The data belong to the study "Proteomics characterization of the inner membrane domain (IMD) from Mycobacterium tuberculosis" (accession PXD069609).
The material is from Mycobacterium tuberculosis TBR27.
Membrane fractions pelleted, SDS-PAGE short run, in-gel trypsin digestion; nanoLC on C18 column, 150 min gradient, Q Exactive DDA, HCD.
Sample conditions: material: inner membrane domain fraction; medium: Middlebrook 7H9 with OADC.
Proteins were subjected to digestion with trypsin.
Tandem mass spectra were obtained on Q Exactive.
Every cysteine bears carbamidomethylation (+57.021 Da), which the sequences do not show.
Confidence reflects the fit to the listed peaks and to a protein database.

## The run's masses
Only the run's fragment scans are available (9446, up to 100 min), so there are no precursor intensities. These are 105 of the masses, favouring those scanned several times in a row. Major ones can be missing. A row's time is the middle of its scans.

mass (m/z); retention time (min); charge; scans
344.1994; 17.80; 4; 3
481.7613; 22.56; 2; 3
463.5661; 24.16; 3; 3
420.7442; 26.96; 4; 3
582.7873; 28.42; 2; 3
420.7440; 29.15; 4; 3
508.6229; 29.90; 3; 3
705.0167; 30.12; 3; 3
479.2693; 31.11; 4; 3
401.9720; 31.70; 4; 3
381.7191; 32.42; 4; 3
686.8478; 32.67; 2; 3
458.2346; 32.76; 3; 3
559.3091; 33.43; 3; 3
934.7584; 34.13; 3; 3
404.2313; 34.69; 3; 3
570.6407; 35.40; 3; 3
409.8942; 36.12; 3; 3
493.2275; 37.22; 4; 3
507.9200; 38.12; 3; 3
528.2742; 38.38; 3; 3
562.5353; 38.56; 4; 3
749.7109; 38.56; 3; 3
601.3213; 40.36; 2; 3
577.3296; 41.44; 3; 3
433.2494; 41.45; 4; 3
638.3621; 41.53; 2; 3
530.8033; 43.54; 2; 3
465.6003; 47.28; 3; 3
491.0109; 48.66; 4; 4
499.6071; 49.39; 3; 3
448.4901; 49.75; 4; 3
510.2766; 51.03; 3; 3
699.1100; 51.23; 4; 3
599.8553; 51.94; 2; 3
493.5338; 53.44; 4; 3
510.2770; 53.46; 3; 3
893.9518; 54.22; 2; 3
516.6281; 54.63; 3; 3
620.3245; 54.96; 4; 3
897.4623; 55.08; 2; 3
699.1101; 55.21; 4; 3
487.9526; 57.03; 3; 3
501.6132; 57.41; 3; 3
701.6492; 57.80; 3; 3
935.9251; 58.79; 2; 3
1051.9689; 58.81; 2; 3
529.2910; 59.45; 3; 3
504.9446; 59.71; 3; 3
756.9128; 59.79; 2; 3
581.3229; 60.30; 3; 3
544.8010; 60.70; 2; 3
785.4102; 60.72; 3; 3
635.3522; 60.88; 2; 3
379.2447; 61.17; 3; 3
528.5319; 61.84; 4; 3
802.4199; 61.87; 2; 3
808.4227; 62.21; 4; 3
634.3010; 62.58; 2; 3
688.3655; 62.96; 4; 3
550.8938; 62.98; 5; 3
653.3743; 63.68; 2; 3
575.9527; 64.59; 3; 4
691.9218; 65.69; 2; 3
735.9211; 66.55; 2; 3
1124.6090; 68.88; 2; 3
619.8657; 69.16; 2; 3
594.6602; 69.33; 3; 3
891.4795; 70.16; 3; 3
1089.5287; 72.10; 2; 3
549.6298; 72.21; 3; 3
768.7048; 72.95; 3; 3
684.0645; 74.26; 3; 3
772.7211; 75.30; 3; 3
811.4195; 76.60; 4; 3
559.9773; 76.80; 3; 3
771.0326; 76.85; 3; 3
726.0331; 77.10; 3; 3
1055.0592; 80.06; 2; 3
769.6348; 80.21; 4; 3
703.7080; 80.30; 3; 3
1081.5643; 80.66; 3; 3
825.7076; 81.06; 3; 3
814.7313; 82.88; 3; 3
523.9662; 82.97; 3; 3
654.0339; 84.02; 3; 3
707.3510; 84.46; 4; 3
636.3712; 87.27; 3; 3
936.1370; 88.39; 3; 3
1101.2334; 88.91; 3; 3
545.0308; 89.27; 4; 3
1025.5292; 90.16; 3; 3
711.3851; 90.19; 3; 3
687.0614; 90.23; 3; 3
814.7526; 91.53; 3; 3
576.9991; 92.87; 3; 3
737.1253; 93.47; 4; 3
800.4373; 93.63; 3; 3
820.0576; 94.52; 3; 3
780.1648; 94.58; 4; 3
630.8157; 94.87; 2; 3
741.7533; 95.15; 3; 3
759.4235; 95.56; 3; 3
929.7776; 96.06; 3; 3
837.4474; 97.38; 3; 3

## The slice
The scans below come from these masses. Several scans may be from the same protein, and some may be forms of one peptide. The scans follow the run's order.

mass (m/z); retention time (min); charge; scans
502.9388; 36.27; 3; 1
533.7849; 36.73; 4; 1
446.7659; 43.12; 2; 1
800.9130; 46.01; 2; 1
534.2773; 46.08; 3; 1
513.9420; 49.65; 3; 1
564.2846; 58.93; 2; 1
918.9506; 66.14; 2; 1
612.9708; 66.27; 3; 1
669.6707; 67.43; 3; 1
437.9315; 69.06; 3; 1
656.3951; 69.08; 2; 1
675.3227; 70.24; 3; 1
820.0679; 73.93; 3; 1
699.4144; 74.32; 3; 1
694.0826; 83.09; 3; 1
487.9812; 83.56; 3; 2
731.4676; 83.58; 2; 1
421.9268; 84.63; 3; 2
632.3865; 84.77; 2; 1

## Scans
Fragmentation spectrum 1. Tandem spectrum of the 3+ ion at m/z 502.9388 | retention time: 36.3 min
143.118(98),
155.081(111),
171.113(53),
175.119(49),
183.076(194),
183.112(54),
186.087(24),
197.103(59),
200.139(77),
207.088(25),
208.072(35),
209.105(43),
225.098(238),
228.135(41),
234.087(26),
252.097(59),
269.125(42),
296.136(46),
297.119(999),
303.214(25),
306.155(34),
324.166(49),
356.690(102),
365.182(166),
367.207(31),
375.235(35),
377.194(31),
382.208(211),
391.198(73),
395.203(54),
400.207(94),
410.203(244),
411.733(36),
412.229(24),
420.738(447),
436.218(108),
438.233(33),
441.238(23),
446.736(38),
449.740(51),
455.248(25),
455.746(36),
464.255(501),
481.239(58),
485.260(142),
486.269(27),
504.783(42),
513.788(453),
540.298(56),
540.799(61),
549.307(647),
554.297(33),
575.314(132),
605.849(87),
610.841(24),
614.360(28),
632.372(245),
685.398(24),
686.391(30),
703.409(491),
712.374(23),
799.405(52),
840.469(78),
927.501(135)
Proposed sequence: (-17.03)-QANLAVSHAESIRK, very high, 99%
Source protein: Long-chain-fatty-acid--CoA ligase FadD15 (fadD15, O53521)
Fragment assignments: 143.12: internal AV-CO, 155.08: a2, 171.11: internal AV, 183.08: b2, 186.09: internal AN, 197.10: internal SH-CO, 200.14: y3-NH3++, 207.09: internal SH-H2O, 209.11: internal HA, 225.10: internal SH, 228.14: internal NL, 269.13: a3, 296.14: internal SHA, 297.12: b3, 303.21: y2, 306.16: internal VSH-H2O, 324.17: internal VSH, 382.21: a4, 395.20: internal AVSH, 410.20: b4, 411.73: y7-H2O++, 412.23: y7-NH3++, 420.74: y7++, 455.25: y8-H2O++, 464.26: y8++, 481.24: b5, 486.27: internal ESIR, 504.78: y9-H2O++, 513.79: y9++, 540.30: y10-H2O++, 540.80: y10-H2O++ M+1, 549.31: y10++, 605.85: y11++, 614.36: y5-H2O, 632.37: y5, 685.40: y6-H2O, 703.41: y6, 840.47: y7, 927.50: y8

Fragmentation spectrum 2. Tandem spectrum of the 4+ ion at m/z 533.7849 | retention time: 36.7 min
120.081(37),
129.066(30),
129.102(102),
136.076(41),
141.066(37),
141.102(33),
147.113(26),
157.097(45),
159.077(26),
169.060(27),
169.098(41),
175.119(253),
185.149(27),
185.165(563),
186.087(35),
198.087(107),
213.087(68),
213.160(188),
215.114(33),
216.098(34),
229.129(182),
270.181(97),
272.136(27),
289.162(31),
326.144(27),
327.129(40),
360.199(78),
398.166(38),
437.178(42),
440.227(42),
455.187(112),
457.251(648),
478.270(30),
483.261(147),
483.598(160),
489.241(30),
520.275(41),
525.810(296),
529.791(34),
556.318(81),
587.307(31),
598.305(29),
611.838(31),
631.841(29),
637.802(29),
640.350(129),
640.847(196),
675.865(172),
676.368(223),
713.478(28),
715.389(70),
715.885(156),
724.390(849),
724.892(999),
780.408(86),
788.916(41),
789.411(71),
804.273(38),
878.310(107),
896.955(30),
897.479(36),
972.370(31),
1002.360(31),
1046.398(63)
Proposed sequence: IVGAGGTEPAGGDHAEVVALRR, high, 90%
Source protein: Riboflavin biosynthesis protein RibD (ribD, P9WPH1)
Fragment assignments: 129.07: internal GA, 129.10: internal VG-CO, 141.07: internal GT-H2O, 141.10: internal PA-CO, 157.10: internal VG, 159.08: internal GT, 169.10: internal PA, 175.12: y1, 185.17: a2, 186.09: internal GAG, 198.09: internal GGT-H2O, 213.16: b2, 216.10: internal GGT, 270.18: b3, 398.17: internal PAGGD, 483.26: y14+++, 483.60: y14+++ M+1, 525.81: y9++, 556.32: b7, 611.84: y11++, 631.84: y12-NH3++, 640.35: y12++, 640.85: y12++ M+1, 675.87: y13++, 676.37: y13++ M+1, 713.48: y6, 715.39: y14-H2O++, 715.89: y14-NH3++, 724.39: y14++, 724.89: y14++ M+1, 780.41: y15-NH3++, 788.92: y15++, 789.41: y15++ M+1

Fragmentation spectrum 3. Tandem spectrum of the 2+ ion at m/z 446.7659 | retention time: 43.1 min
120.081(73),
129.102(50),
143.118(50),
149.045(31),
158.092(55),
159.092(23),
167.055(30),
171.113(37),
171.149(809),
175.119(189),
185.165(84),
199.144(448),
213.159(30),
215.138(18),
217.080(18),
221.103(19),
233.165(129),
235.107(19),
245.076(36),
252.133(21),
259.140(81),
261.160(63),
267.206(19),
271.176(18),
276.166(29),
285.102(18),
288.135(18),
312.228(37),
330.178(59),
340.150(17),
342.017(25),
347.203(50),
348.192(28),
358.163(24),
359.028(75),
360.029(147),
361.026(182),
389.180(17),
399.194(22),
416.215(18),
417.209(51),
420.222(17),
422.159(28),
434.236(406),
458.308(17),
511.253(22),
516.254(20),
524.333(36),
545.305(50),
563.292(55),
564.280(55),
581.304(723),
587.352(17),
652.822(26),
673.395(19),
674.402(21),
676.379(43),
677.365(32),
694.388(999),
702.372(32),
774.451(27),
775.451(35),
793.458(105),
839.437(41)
Proposed sequence: VVIFSATR, very high, 99%
Source protein: Long-chain-fatty-acid--CoA ligase FadD15 (fadD15, O53521)
Fragment assignments: 120.08: imm F, 158.09: y1-NH3, 171.15: a2, 175.12: y1, 185.17: internal VI-CO, 199.14: b2, 213.16: internal VI, 233.17: internal IF-CO, 235.11: internal FS, 259.14: y2-NH3, 261.16: internal IF, 276.17: y2, 312.23: b3, 330.18: y3-NH3, 347.20: y3, 348.19: internal IFS, 417.21: y4-NH3, 434.24: y4, 563.29: y5-H2O, 564.28: y5-NH3, 581.30: y5, 676.38: y6-H2O, 677.37: y6-NH3, 694.39: y6, 775.45: y7-H2O, 793.46: y7

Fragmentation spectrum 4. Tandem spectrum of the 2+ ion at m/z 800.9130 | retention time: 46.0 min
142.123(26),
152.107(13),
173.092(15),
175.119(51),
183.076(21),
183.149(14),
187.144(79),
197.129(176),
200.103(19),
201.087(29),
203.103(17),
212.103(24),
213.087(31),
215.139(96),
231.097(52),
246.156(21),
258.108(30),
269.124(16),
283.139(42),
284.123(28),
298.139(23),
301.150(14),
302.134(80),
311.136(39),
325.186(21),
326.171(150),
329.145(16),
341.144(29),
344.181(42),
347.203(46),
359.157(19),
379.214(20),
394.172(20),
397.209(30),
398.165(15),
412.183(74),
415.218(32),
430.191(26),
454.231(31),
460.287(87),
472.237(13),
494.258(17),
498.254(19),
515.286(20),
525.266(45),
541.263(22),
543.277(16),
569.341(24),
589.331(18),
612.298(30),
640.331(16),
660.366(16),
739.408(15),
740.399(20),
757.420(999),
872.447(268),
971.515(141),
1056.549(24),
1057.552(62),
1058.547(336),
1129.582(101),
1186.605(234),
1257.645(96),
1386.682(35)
Proposed sequence: LTEAGASVDPAELTAR, very high, 99%
Source protein: Long-chain-fatty-acid--CoA ligase FadD15 (fadD15, O53521)
Fragment assignments: 173.09: internal TA, 175.12: y1, 183.08: internal EA-H2O, 187.14: a2, 197.13: b2-H2O, 200.10: internal AGA, 201.09: internal EA, 203.10: internal TE-CO, 213.09: internal DP, 215.14: b2, 231.10: internal TE, 246.16: y2, 258.11: internal EAG, 284.12: internal DPA, 298.14: internal PAE, 302.13: internal TEA, 326.17: b3-H2O, 329.15: internal EAGA, 344.18: b3, 347.20: y3, 359.16: internal TEAG, 397.21: b4-H2O, 415.22: b4, 454.23: b5-H2O, 460.29: y4, 472.24: b5, 515.29: a6, 525.27: b6-H2O, 543.28: b6, 589.33: y5, 612.30: b7-H2O, 660.37: y6, 739.41: y7-H2O, 740.40: y7-NH3, 757.42: y7, 872.45: y8, 971.52: y9, 1058.55: y10, 1129.58: y11, 1186.61: y12, 1257.65: y13, 1386.68: y14

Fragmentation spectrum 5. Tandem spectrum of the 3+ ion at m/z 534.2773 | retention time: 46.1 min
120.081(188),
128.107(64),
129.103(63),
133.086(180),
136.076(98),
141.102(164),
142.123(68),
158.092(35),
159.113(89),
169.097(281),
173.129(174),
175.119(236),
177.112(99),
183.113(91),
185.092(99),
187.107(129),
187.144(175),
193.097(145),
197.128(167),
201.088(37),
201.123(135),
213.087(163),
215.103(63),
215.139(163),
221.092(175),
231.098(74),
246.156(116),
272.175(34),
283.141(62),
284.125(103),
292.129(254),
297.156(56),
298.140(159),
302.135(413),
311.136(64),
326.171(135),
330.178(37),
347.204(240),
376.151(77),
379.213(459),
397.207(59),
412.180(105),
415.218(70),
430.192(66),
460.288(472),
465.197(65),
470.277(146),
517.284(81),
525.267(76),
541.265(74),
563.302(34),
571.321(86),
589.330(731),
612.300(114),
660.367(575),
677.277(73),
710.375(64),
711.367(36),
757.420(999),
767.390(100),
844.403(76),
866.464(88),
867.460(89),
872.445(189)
Same neutral mass as scan 4, at another charge and at about the same time. The peaks in common include that scan's y1, y2, y3, y4, y5, y6, y7 and y8.
Proposed sequence: LTEAGASVDPAELTAR, very high, 99%
Source protein: Long-chain-fatty-acid--CoA ligase FadD15 (fadD15, O53521)
Fragment assignments: 141.10: internal PA-CO, 158.09: y1-NH3, 159.11: internal SV-CO, 169.10: internal PA, 175.12: y1, 185.09: internal DP-CO, 187.11: internal SV, 187.14: a2, 197.13: b2-H2O, 201.09: internal EA, 213.09: internal DP, 215.10: internal VD, 215.14: b2, 231.10: internal TE, 246.16: y2, 284.13: internal DPA, 298.14: internal PAE, 302.14: internal TEA, 326.17: b3-H2O, 330.18: y3-NH3, 347.20: y3, 379.21: y7++, 397.21: b4-H2O, 415.22: b4, 460.29: y4, 525.27: b6-H2O, 571.32: y5-H2O, 589.33: y5, 612.30: b7-H2O, 660.37: y6, 711.37: b8-H2O, 757.42: y7, 844.40: b9, 872.45: y8

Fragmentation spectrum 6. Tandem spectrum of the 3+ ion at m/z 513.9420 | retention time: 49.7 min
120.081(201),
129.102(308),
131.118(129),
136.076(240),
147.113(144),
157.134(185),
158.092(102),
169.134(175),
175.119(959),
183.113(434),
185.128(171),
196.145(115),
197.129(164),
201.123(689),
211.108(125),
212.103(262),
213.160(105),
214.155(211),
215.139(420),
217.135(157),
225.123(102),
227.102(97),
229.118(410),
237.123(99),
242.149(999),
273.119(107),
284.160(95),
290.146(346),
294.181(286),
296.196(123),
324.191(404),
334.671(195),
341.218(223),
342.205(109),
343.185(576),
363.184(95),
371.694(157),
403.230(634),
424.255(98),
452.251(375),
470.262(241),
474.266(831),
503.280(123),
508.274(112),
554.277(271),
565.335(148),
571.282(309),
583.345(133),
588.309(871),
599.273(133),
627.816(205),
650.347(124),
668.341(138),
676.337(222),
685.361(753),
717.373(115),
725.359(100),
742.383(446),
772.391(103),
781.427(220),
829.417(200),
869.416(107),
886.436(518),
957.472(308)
Proposed sequence: EVLQIAGSGPNALDR, very high, 99%
Source protein: Long-chain-fatty-acid--CoA ligase FadD15 (fadD15, O53521)
Fragment assignments: 157.13: internal IA-CO, 158.09: y1-NH3, 175.12: y1, 185.13: internal IA, 201.12: a2, 211.11: b2-H2O, 212.10: internal PN, 213.16: internal VL, 214.16: internal LQ-CO, 229.12: b2, 242.15: internal LQ, 273.12: y2-NH3, 290.15: y2, 324.19: b3-H2O, 334.67: y6-NH3++, 341.22: internal VLQ, 342.21: b3, 343.19: y6++, 363.18: y7-NH3++, 371.69: y7++, 403.23: y3, 452.25: b4-H2O, 470.26: b4, 474.27: y4, 565.34: b5-H2O, 571.28: y5-NH3, 583.35: b5, 588.31: y5, 668.34: y6-NH3, 685.36: y6, 725.36: y7-NH3, 742.38: y7, 829.42: y8, 869.42: y9-NH3, 886.44: y9, 957.47: y10

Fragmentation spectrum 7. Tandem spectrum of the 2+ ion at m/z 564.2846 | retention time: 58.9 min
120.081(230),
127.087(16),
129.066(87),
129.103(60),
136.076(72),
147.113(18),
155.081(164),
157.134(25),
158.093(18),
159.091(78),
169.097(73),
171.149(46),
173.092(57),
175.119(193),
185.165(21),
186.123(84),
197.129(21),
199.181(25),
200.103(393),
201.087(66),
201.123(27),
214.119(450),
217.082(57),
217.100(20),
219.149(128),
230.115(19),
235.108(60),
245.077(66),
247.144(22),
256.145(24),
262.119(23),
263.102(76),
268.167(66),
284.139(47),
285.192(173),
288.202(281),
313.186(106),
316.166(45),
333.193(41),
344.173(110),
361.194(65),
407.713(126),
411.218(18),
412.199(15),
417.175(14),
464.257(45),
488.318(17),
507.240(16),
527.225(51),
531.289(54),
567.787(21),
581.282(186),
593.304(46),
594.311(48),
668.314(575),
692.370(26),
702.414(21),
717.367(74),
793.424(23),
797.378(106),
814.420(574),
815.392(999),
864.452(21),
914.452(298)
Proposed sequence: GGVVFSGYWR, very high, 99%
Source protein: Long-chain-fatty-acid--CoA ligase FadD15 (fadD15, O53521)
Fragment assignments: 120.08: imm F, 136.08: imm Y, 158.09: y1-NH3, 159.09: imm W, 175.12: y1, 186.12: a3, 214.12: b3, 217.10: internal FS-H2O, 219.15: internal VF-CO, 235.11: internal FS, 247.14: internal VF, 285.19: a4, 313.19: b4, 344.17: y2-NH3, 361.19: y2, 507.24: y3-NH3, 581.28: y4, 668.31: y5, 797.38: y6-H2O, 914.45: y7
Looks chimeric with: GAALPWQDLR, charge 2, m/z 563.80; its peaks: 129.07: b2, 200.10: b3, 288.20: y2, 531.29: y4, 717.37: y5, 814.42: y6

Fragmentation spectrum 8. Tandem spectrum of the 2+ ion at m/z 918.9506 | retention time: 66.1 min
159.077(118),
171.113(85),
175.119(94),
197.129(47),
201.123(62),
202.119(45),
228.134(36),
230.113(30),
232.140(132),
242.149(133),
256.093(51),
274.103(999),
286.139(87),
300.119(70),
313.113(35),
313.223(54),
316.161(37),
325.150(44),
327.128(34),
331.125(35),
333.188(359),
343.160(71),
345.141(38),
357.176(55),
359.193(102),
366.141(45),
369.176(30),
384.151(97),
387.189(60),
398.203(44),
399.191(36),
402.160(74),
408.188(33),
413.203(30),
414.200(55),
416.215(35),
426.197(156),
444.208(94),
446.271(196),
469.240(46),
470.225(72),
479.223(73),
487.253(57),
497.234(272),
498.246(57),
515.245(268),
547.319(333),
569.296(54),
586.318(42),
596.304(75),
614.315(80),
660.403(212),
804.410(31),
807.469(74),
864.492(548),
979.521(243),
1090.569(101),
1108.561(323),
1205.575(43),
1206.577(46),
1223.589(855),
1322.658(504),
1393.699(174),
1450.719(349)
Proposed sequence: TGDLGAVDEDGFLTITGR, very high, 99%
Source protein: Long-chain-fatty-acid--CoA ligase FadD15 (fadD15, O53521)
Fragment assignments: 159.08: b2, 171.11: internal LG, 175.12: y1, 228.13: internal GAV, 232.14: y2, 242.15: internal LGA, 256.09: b3-H2O, 274.10: b3, 286.14: internal GDL, 316.16: y3-NH3, 333.19: y3, 343.16: internal GDLG, 357.18: internal DLGA, 359.19: a4, 369.18: b4-H2O, 387.19: b4, 416.22: a5, 426.20: b5-H2O, 444.21: b5, 446.27: y4, 487.25: a6, 497.23: b6-H2O, 515.25: b6, 547.32: y5, 586.32: a7, 596.30: b7-H2O, 614.32: b7, 660.40: y6, 807.47: y7, 864.49: y8, 979.52: y9, 1108.56: y10, 1205.58: y11-H2O, 1206.58: y11-H2O M+1, 1223.59: y11, 1322.66: y12, 1393.70: y13, 1450.72: y14

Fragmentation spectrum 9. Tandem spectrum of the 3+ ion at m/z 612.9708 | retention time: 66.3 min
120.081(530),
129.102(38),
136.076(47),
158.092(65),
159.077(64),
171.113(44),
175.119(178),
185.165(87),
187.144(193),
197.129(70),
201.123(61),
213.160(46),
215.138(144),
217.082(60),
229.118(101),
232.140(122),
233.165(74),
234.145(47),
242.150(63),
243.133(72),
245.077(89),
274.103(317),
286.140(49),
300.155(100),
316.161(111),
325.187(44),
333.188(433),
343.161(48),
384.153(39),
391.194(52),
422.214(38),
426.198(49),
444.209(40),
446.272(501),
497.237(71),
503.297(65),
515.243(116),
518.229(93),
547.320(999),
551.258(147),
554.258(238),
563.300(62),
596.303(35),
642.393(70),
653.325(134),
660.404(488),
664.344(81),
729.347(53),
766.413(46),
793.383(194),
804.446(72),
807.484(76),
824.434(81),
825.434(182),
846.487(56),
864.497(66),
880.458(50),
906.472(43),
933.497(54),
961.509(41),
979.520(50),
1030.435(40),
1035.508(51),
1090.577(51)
The same neutral mass as scan 8, at another charge and at about the same time. Shared peaks include that scan's y1, y2, y3, y4, y5, y6, y8 and y9.
Proposed sequence: TGDLGAVDEDGFLTITGR, very high, 99%
Source protein: Long-chain-fatty-acid--CoA ligase FadD15 (fadD15, O53521)
Fragment assignments: 120.08: imm F, 158.09: y1-NH3, 159.08: b2, 171.11: internal LG, 175.12: y1, 187.14: internal LT-CO, 197.13: internal LT-H2O, 201.12: internal DL-CO, 215.14: internal LT, 217.08: internal DE-CO, 229.12: internal DL, 232.14: y2, 242.15: internal LGA, 245.08: internal DE, 274.10: b3, 286.14: internal GDL, 316.16: y3-NH3, 333.19: y3, 343.16: internal GDLG, 426.20: b5-H2O, 444.21: b5, 446.27: y4, 497.24: b6-H2O, 515.24: b6, 547.32: y5, 596.30: b7-H2O, 642.39: y6-H2O, 653.33: y12-NH3++, 660.40: y6, 729.35: b8, 846.49: y8-H2O, 864.50: y8, 961.51: y9-H2O, 979.52: y9, 1030.44: b11

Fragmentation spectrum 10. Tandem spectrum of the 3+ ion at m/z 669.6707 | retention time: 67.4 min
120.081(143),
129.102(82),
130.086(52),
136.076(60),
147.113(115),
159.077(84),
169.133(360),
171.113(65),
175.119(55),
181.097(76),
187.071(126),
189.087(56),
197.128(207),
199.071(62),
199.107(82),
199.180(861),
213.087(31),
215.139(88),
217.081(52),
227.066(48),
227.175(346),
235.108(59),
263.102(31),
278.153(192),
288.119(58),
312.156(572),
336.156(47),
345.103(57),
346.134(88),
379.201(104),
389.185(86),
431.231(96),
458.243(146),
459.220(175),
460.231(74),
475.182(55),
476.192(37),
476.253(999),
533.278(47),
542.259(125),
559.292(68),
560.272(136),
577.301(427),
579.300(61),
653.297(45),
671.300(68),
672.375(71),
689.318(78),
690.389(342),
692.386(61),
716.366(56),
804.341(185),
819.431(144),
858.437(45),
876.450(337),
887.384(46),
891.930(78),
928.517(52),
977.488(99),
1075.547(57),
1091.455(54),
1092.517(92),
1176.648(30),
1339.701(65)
Proposed sequence: ILPVDFTEDTGELTPTMK, very high, 99%
Source protein: Long-chain-fatty-acid--CoA ligase FadD15 (fadD15, O53521)
Fragment assignments: 120.08: imm F, 129.10: y1-H2O, 130.09: y1-NH3, 147.11: y1, 159.08: internal TG, 169.13: internal PV-CO, 171.11: internal TP-CO, 181.10: y3-H2O++, 187.07: internal GE, 189.09: internal DT-CO, 197.13: internal PV, 199.07: internal DT-H2O, 199.11: internal TP, 199.18: a2, 215.14: internal LT, 217.08: internal DT, 227.18: b2, 235.11: internal DF-CO, 263.10: internal DF, 278.15: y2, 288.12: internal TGE, 312.16: internal PVD, 379.20: y3, 458.24: y4-H2O, 459.22: internal PVDF, 460.23: internal PVDF M+1, 476.25: y4, 559.29: y5-H2O, 560.27: y5-NH3, 577.30: y5, 653.30: y12-NH3++, 672.38: y6-H2O, 689.32: internal PVDFTE, 690.39: y6, 819.43: y7, 858.44: y8-H2O, 876.45: y8, 1092.52: y10

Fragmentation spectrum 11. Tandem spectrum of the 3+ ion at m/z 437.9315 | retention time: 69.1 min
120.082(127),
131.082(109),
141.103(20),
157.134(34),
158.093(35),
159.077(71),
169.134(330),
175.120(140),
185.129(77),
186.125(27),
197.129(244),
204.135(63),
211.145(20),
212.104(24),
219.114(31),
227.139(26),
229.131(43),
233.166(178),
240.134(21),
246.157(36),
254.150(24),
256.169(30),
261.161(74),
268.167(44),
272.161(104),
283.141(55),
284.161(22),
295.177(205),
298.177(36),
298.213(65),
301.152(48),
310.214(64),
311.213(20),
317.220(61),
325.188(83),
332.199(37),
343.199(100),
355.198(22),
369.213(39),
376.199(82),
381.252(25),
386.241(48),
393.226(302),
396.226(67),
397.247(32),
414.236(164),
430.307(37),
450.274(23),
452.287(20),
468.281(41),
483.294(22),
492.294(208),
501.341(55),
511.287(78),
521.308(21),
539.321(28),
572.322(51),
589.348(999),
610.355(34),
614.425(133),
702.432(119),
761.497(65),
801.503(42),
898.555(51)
Proposed sequence: SALAAPVLPVFAR, very high, 99%
Source protein: Polyketide cyclase (ERS007661_04118, A0A655FYA6)
Fragment assignments: 120.08: imm F, 131.08: a2, 157.13: internal AL-CO, 158.09: y1-NH3, 159.08: b2, 169.13: internal PV-CO, 175.12: y1, 185.13: internal AL, 197.13: internal PV, 211.15: internal LP, 219.11: internal FA, 229.13: y2-NH3, 240.13: internal AAP, 246.16: y2, 254.15: b3-H2O, 256.17: internal ALA, 268.17: internal APV, 272.16: b3, 295.18: y5++, 310.21: internal PVL, 311.21: internal PVL M+1, 325.19: b4-H2O, 343.20: b4, 376.20: y3-NH3, 381.25: internal APVL, 386.24: a5, 393.23: y3, 396.23: b5-H2O, 414.24: b5, 483.29: a6, 492.29: y4, 511.29: b6, 572.32: y5-NH3, 589.35: y5, 610.36: b7, 702.43: y6, 801.50: y7, 898.56: y8

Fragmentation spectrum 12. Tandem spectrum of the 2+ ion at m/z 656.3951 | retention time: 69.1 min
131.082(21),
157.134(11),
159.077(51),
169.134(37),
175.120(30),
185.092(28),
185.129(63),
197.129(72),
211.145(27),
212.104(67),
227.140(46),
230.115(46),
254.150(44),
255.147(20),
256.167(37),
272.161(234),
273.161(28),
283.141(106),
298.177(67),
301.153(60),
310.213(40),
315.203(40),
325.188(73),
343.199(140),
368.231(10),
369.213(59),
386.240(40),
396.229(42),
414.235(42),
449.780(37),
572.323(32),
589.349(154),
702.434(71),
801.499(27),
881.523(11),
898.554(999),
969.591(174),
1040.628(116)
Same neutral mass as scan 11, in a different charge state and at about the same time. Shared peaks include that scan's b3, b4, b5, y1, y5, y6, y7 and y8.
Proposed sequence: SALAAPVLPVFAR, very high, 99%
Source protein: Polyketide cyclase (ERS007661_04118, A0A655FYA6)
Fragment assignments: 131.08: a2, 157.13: internal AL-CO, 159.08: b2, 169.13: internal PV-CO, 175.12: y1, 185.13: internal AL, 197.13: internal PV, 211.15: internal LP, 254.15: b3-H2O, 256.17: internal ALA, 272.16: b3, 273.16: b3 M+1, 310.21: internal PVL, 315.20: a4, 325.19: b4-H2O, 343.20: b4, 386.24: a5, 396.23: b5-H2O, 414.24: b5, 449.78: y8++, 572.32: y5-NH3, 589.35: y5, 702.43: y6, 801.50: y7, 881.52: y8-NH3, 898.55: y8, 969.59: y9, 1040.63: y10

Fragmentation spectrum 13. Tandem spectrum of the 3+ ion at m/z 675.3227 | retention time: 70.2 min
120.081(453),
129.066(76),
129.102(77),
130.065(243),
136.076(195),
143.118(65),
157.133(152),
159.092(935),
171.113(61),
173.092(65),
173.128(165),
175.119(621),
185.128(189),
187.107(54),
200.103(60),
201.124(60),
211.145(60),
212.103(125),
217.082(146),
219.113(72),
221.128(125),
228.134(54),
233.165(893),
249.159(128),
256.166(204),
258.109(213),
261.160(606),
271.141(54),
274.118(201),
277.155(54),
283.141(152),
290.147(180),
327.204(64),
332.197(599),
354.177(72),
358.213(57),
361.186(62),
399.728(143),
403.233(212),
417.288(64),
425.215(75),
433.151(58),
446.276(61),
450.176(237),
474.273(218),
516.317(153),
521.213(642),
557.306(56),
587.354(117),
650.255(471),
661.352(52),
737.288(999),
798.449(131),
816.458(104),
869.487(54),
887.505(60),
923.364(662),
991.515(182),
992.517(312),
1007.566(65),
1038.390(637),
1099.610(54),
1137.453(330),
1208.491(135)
Proposed sequence: IFAIAAQTAVDWSEACDR, very high, 99%
Source protein: Long-chain-fatty-acid--CoA ligase FadD15 (fadD15, O53521)
Fragment assignments: 120.08: imm F, 143.12: internal AV-CO, 157.13: internal AI-CO, 159.09: imm W, 171.11: internal AV, 173.09: internal TA, 175.12: y1, 185.13: internal AI, 200.10: internal AQ, 217.08: internal SE, 219.11: internal FA, 233.17: a2, 256.17: internal AIA, 261.16: b2, 271.14: internal AAQ, 274.12: internal WS, 290.15: y2, 327.20: internal AIAA, 332.20: b3, 403.23: internal FAIA, 433.15: y3-NH3, 450.18: y3, 516.32: b5, 521.21: y4, 587.35: b6, 650.26: y5, 737.29: y6, 798.45: b8-H2O, 816.46: b8, 869.49: b9-H2O, 887.51: b9, 923.36: y7, 1038.39: y8, 1137.45: y9, 1208.49: y10

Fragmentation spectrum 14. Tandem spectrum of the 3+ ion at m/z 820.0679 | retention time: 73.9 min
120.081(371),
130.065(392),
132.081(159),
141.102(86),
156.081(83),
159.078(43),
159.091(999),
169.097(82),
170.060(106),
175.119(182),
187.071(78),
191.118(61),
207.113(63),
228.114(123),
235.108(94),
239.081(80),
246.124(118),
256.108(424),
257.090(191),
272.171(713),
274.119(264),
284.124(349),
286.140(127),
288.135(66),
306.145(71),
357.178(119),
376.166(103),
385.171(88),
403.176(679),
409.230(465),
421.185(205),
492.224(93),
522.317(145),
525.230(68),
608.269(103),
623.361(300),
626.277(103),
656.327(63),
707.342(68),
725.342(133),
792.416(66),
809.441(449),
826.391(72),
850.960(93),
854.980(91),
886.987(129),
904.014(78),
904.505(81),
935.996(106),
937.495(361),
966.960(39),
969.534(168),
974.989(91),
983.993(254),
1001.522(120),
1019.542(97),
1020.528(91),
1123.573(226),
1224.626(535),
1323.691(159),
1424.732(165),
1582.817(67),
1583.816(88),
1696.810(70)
Proposed sequence: WSFAPADTGTTVTWQWTIHPR, very high, 99%
Source protein: Polyketide cyclase (ERS007661_04118, A0A655FYA6)
Fragment assignments: 120.08: imm F, 141.10: internal AP-CO, 159.08: internal TG, 159.09: imm W, 169.10: internal AP, 175.12: y1, 187.07: internal AD, 207.11: internal SF-CO, 235.11: internal SF, 246.12: a2, 256.11: b2-H2O, 272.17: y2, 274.12: b2, 284.12: internal PAD, 288.14: internal TW, 306.15: internal SFA, 385.17: internal PADT, 403.18: b3-H2O, 409.23: y3, 421.19: b3, 492.22: b4, 522.32: y4, 623.36: y5, 792.42: y6-NH3, 809.44: y6, 937.50: y7, 974.99: y17-H2O++, 983.99: y17++, 1123.57: y8, 1224.63: y9, 1323.69: y10, 1424.73: y11, 1582.82: y13, 1583.82: y13 M+1

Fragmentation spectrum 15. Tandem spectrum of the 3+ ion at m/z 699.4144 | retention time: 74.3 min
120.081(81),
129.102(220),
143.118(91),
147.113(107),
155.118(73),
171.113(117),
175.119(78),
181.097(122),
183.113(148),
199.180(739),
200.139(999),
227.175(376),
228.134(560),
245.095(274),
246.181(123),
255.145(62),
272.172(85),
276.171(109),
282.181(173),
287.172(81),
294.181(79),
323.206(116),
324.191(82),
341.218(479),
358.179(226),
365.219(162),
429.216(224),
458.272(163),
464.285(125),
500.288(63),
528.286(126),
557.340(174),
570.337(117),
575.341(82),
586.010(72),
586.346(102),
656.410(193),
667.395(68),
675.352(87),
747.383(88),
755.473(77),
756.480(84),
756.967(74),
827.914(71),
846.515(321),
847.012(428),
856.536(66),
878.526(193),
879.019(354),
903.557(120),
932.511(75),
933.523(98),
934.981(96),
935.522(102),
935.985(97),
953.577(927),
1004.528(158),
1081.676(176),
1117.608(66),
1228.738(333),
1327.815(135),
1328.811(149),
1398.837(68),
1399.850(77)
Proposed sequence: NLLPM(+15.99)LAVFKPTVVVSVPR, very high, 99%
Source protein: Long-chain-fatty-acid--CoA ligase FadD15 (fadD15, O53521)
Fragment assignments: 120.08: imm F, 143.12: internal AV-CO, 171.11: internal AV, 175.12: y1, 199.18: internal LL-CO, 200.14: a2, 227.18: internal LL, 228.13: b2, 245.10: internal PM(+15.99), 255.15: y2-NH3, 272.17: y2, 276.17: internal FK, 323.21: b3-H2O, 324.19: b3-NH3, 341.22: b3, 358.18: internal LPM(+15.99), 429.22: internal PM(+15.99)LA, 458.27: y4, 528.29: internal PM(+15.99)LAV, 557.34: y5, 586.01: y16+++, 586.35: y16+++ M+1, 656.41: y6, 675.35: internal PM(+15.99)LAVF, 755.47: y7, 756.48: y14++, 846.52: y16-CH4SO++, 847.01: y16-CH4SO++ M+1, 856.54: y8, 878.53: y16++, 879.02: y16++ M+1, 953.58: y9, 1081.68: y10, 1228.74: y11, 1327.82: y12, 1328.81: y12 M+1, 1398.84: y13, 1399.85: y13 M+1

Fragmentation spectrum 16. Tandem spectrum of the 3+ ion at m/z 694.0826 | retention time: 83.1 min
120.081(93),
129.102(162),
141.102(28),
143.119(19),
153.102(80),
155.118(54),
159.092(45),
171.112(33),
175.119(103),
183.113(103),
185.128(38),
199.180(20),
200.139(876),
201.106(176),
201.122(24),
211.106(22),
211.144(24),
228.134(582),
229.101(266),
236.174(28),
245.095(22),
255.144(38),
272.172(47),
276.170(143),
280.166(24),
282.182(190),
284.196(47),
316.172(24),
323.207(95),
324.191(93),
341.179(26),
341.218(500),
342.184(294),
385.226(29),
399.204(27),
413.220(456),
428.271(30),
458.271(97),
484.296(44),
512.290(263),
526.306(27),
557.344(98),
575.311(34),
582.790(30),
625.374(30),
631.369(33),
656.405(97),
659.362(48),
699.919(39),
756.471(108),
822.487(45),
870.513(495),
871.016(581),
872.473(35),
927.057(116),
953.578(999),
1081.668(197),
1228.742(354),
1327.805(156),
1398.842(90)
Against scan 15, this peptide measures about 16.00 Da lighter. Shared peaks include that scan's y5, y6, y9, y10, y11, y12, y13 and y14++. Shifted by that mass, divided by the ion's charge: that scan's y16++ to 870.51.
Proposed sequence: NLLPMLAVFKPTVVVSVPR, very high, 99%
Source protein: Long-chain-fatty-acid--CoA ligase FadD15 (fadD15, O53521)
Fragment assignments: 120.08: imm F, 143.12: internal AV-CO, 171.11: internal AV, 175.12: y1, 183.11: internal TV-H2O, 185.13: internal LA, 200.14: a2, 201.11: internal PM-CO, 201.12: internal TV, 211.11: b2-NH3, 211.14: internal LP, 228.13: b2, 229.10: internal PM, 255.14: y2-NH3, 272.17: y2, 276.17: internal FK, 284.20: internal LAV, 316.17: internal MLA, 323.21: b3-H2O, 324.19: b3-NH3, 341.22: b3, 342.18: internal LPM, 413.22: internal PMLA, 458.27: y4, 512.29: internal PMLAV, 557.34: y5, 656.41: y6, 659.36: internal PMLAVF, 699.92: y13++, 756.47: y14++, 870.51: y16++, 871.02: y16++ M+1, 927.06: y17++, 953.58: y9, 1081.67: y10, 1228.74: y11, 1327.81: y12, 1398.84: y13

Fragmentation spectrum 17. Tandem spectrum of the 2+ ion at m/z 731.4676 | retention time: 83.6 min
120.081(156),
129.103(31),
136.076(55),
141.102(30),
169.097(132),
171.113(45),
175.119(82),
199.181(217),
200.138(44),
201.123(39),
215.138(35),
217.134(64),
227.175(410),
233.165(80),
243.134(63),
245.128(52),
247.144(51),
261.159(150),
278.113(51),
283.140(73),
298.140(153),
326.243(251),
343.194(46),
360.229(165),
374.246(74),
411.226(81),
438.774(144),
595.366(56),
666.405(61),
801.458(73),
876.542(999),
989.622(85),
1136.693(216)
Proposed sequence: LLVFLPLAHVLAR, very high, 99%
Source protein: Long-chain-fatty-acid--CoA ligase FadD15 (fadD15, O53521)
Fragment assignments: 120.08: imm F, 175.12: y1, 199.18: a2, 227.18: b2, 233.17: internal FL-CO, 247.14: internal VF, 261.16: internal FL, 326.24: b3, 360.23: internal LVF, 438.77: y8++, 595.37: y5, 666.41: y6, 876.54: y8, 989.62: y9, 1136.69: y10

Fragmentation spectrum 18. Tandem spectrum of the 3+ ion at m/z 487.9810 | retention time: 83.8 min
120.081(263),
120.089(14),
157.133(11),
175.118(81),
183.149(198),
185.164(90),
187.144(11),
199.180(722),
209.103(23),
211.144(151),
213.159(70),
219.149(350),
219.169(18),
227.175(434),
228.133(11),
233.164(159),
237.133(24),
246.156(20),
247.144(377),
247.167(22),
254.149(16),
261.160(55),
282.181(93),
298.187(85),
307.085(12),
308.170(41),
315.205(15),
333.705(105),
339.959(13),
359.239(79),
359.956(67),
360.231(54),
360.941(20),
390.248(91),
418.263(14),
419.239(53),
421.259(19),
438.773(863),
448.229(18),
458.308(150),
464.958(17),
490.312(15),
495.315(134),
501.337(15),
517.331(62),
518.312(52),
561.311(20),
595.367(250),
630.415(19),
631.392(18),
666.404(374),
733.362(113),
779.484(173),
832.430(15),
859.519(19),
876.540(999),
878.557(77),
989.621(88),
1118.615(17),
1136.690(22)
The same neutral mass as scan 17, in a different charge state and at about the same time. Recurring here: that scan's b2, y1, y5, y6, y8, y8++, y9 and y10.
Proposed sequence: LLVFLPLAHVLAR, very high, 99%
Source protein: Long-chain-fatty-acid--CoA ligase FadD15 (fadD15, O53521)
Fragment assignments: 120.08: imm F, 175.12: y1, 183.15: internal LP-CO, 185.16: internal LV-CO, 199.18: a2, 209.10: internal AH, 211.14: internal LP, 213.16: internal LV, 219.15: internal VF-CO, 227.18: b2, 233.16: internal FL-CO, 237.13: internal HV, 246.16: y2, 247.14: internal VF, 261.16: internal FL, 282.18: internal PLA, 298.19: y5++, 308.17: internal AHV, 333.71: y6++, 359.24: y3, 360.23: internal LVF, 390.25: y7++, 419.24: internal PLAH, 421.26: internal LAHV, 438.77: y8++, 458.31: y4, 495.32: y9++, 518.31: internal PLAHV, 595.37: y5, 631.39: internal PLAHVL, 666.40: y6, 779.48: y7, 859.52: y8-NH3, 876.54: y8, 989.62: y9, 1136.69: y10

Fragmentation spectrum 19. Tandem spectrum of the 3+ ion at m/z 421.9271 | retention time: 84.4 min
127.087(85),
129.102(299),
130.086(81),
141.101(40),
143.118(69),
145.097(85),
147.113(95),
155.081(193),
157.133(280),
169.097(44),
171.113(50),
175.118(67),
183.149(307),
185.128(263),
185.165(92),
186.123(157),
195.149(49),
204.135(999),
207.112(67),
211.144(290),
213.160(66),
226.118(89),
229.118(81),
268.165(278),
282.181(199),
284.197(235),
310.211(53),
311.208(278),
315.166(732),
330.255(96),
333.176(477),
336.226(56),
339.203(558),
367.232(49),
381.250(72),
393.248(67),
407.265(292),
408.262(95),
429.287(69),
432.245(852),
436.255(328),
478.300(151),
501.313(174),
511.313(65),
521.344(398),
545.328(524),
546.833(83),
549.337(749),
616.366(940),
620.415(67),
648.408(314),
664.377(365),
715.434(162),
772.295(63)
Proposed sequence: GPLAPLVALVEGK, very high, 99%
Source protein: Polyketide cyclase (ERS007661_04118, A0A655FYA6)
Fragment assignments: 127.09: a2, 129.10: y1-H2O, 130.09: y1-NH3, 141.10: internal AP-CO, 143.12: internal VA-CO, 147.11: y1, 155.08: b2, 157.13: internal LA-CO, 169.10: internal AP, 171.11: internal VA, 183.15: internal PL-CO, 185.13: internal LA, 185.17: internal LV-CO, 186.12: y2-H2O, 204.14: y2, 211.14: internal PL, 213.16: internal LV, 229.12: internal VE, 268.17: b3, 282.18: internal PLA, 284.20: internal LVA, 310.21: internal PLV, 311.21: a4, 315.17: y3-H2O, 333.18: y3, 339.20: b4, 381.25: internal APLV, 408.26: a5, 432.25: y4, 436.26: b5, 521.34: a6, 545.33: y5, 546.83: y11-NH3++, 549.34: b6, 616.37: y6, 620.42: a7, 648.41: b7, 715.43: y7

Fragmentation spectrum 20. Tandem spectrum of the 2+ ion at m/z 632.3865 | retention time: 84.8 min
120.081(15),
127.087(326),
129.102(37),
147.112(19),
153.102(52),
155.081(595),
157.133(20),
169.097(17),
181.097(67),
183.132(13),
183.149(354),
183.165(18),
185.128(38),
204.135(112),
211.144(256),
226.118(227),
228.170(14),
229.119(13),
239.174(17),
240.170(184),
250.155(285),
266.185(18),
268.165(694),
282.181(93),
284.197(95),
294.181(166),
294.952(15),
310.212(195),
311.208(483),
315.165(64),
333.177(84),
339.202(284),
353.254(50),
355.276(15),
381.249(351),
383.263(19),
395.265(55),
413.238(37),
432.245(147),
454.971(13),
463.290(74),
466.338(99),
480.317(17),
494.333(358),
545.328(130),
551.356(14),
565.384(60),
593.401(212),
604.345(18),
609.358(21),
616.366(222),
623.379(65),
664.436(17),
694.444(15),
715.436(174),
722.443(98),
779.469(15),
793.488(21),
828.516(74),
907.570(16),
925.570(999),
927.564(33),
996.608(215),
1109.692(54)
Same neutral mass as scan 19, at another charge and at about the same time. The peaks in common include that scan's b4, y1, y2, y3, y4, y5, y6 and y7.
Proposed sequence: GPLAPLVALVEGK, very high, 99%
Source protein: Polyketide cyclase (ERS007661_04118, A0A655FYA6)
Fragment assignments: 127.09: a2, 129.10: y1-H2O, 147.11: y1, 155.08: b2, 157.13: internal LA-CO, 169.10: internal AP, 183.15: internal PL-CO, 185.13: internal LA, 204.14: y2, 211.14: internal PL, 229.12: internal VE, 240.17: a3, 250.16: b3-H2O, 268.17: b3, 282.18: internal PLA, 284.20: internal LVA, 310.21: internal PLV, 311.21: a4, 315.17: y3-H2O, 333.18: y3, 339.20: b4, 381.25: internal APLV, 383.26: internal VALV, 395.27: internal LAPL, 413.24: internal ALVE, 432.25: y4, 463.29: y9++, 494.33: internal PLVAL, 545.33: y5, 593.40: internal PLVALV, 616.37: y6, 623.38: prec-H2O++, 715.44: y7, 828.52: y8, 925.57: y9, 996.61: y10, 1109.69: y11

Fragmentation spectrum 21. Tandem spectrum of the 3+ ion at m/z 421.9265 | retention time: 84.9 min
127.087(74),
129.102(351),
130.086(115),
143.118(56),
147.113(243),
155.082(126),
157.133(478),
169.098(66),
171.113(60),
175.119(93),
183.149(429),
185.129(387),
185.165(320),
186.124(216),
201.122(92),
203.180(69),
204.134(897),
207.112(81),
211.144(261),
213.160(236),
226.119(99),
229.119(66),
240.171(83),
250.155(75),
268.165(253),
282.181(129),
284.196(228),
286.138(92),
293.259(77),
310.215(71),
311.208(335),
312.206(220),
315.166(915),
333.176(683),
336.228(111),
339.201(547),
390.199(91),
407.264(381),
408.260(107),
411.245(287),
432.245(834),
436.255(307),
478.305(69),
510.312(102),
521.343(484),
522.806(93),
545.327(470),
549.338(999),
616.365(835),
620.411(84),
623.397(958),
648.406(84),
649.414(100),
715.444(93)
Same neutral mass as scan 20, at another charge and at about the same time. Recurring here: scan 20's b3, b4, y1, y2, y3, y4, y5 and y6.
Proposed sequence: GPLAPLVALVEGK, very high, 99%
Source protein: Polyketide cyclase (ERS007661_04118, A0A655FYA6)
Fragment assignments: 127.09: a2, 129.10: y1-H2O, 130.09: y1-NH3, 143.12: internal VA-CO, 147.11: y1, 155.08: b2, 157.13: internal LA-CO, 169.10: internal AP, 171.11: internal VA, 183.15: internal PL-CO, 185.13: internal LA, 185.17: internal LV-CO, 186.12: y2-H2O, 201.12: internal VE-CO, 204.13: y2, 211.14: internal PL, 213.16: internal LV, 229.12: internal VE, 240.17: a3, 250.16: b3-H2O, 268.17: b3, 282.18: internal PLA, 284.20: internal LVA, 286.14: internal VEG, 310.22: internal PLV, 311.21: a4, 315.17: y3-H2O, 333.18: y3, 339.20: b4, 408.26: a5, 432.25: y4, 436.26: b5, 521.34: a6, 545.33: y5, 549.34: b6, 616.37: y6, 620.41: a7, 648.41: b7

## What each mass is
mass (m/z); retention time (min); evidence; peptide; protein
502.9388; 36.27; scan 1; (-17.03)-QANLAVSHAESIRK; fadD15
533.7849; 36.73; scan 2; IVGAGGTEPAGGDHAEVVALRR; ribD
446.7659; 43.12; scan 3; VVIFSATR; fadD15
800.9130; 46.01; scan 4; LTEAGASVDPAELTAR; fadD15
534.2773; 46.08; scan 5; LTEAGASVDPAELTAR; fadD15
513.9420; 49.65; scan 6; EVLQIAGSGPNALDR; fadD15
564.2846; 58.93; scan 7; GGVVFSGYWR; fadD15
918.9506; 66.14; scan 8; TGDLGAVDEDGFLTITGR; fadD15
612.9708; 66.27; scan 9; TGDLGAVDEDGFLTITGR; fadD15
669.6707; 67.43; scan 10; ILPVDFTEDTGELTPTMK; fadD15
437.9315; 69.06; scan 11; SALAAPVLPVFAR; Polyketide cyclase (A0A655FYA6)
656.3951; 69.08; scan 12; SALAAPVLPVFAR; Polyketide cyclase (A0A655FYA6)
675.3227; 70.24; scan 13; IFAIAAQTAVDWSEACDR; fadD15
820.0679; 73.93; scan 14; WSFAPADTGTTVTWQWTIHPR; Polyketide cyclase (A0A655FYA6)
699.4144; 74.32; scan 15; NLLPM(+15.99)LAVFKPTVVVSVPR; fadD15
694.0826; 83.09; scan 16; NLLPMLAVFKPTVVVSVPR; fadD15
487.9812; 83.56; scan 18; LLVFLPLAHVLAR; fadD15
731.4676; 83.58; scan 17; LLVFLPLAHVLAR; fadD15
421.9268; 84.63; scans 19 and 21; GPLAPLVALVEGK; Polyketide cyclase (A0A655FYA6)
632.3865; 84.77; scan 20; GPLAPLVALVEGK; Polyketide cyclase (A0A655FYA6)

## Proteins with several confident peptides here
- Scans 1, 3, 4, 5, 6, 7, 8, 9, 10, 13, 15, 16, 17 and 18: 10 peptides of Long-chain-fatty-acid--CoA ligase FadD15 (fadD15, O53521). These scans cover residues 73-80, 144-174, 227-239, 260-278, 299-316, 418-427, 443-460, 546-559 and 562-579 of its 600 residues.
- Scans 11, 12, 14, 19, 20 and 21: 3 peptides of Polyketide cyclase (ERS007661_04118, A0A655FYA6). These scans cover residues 92-138 of its 157 residues.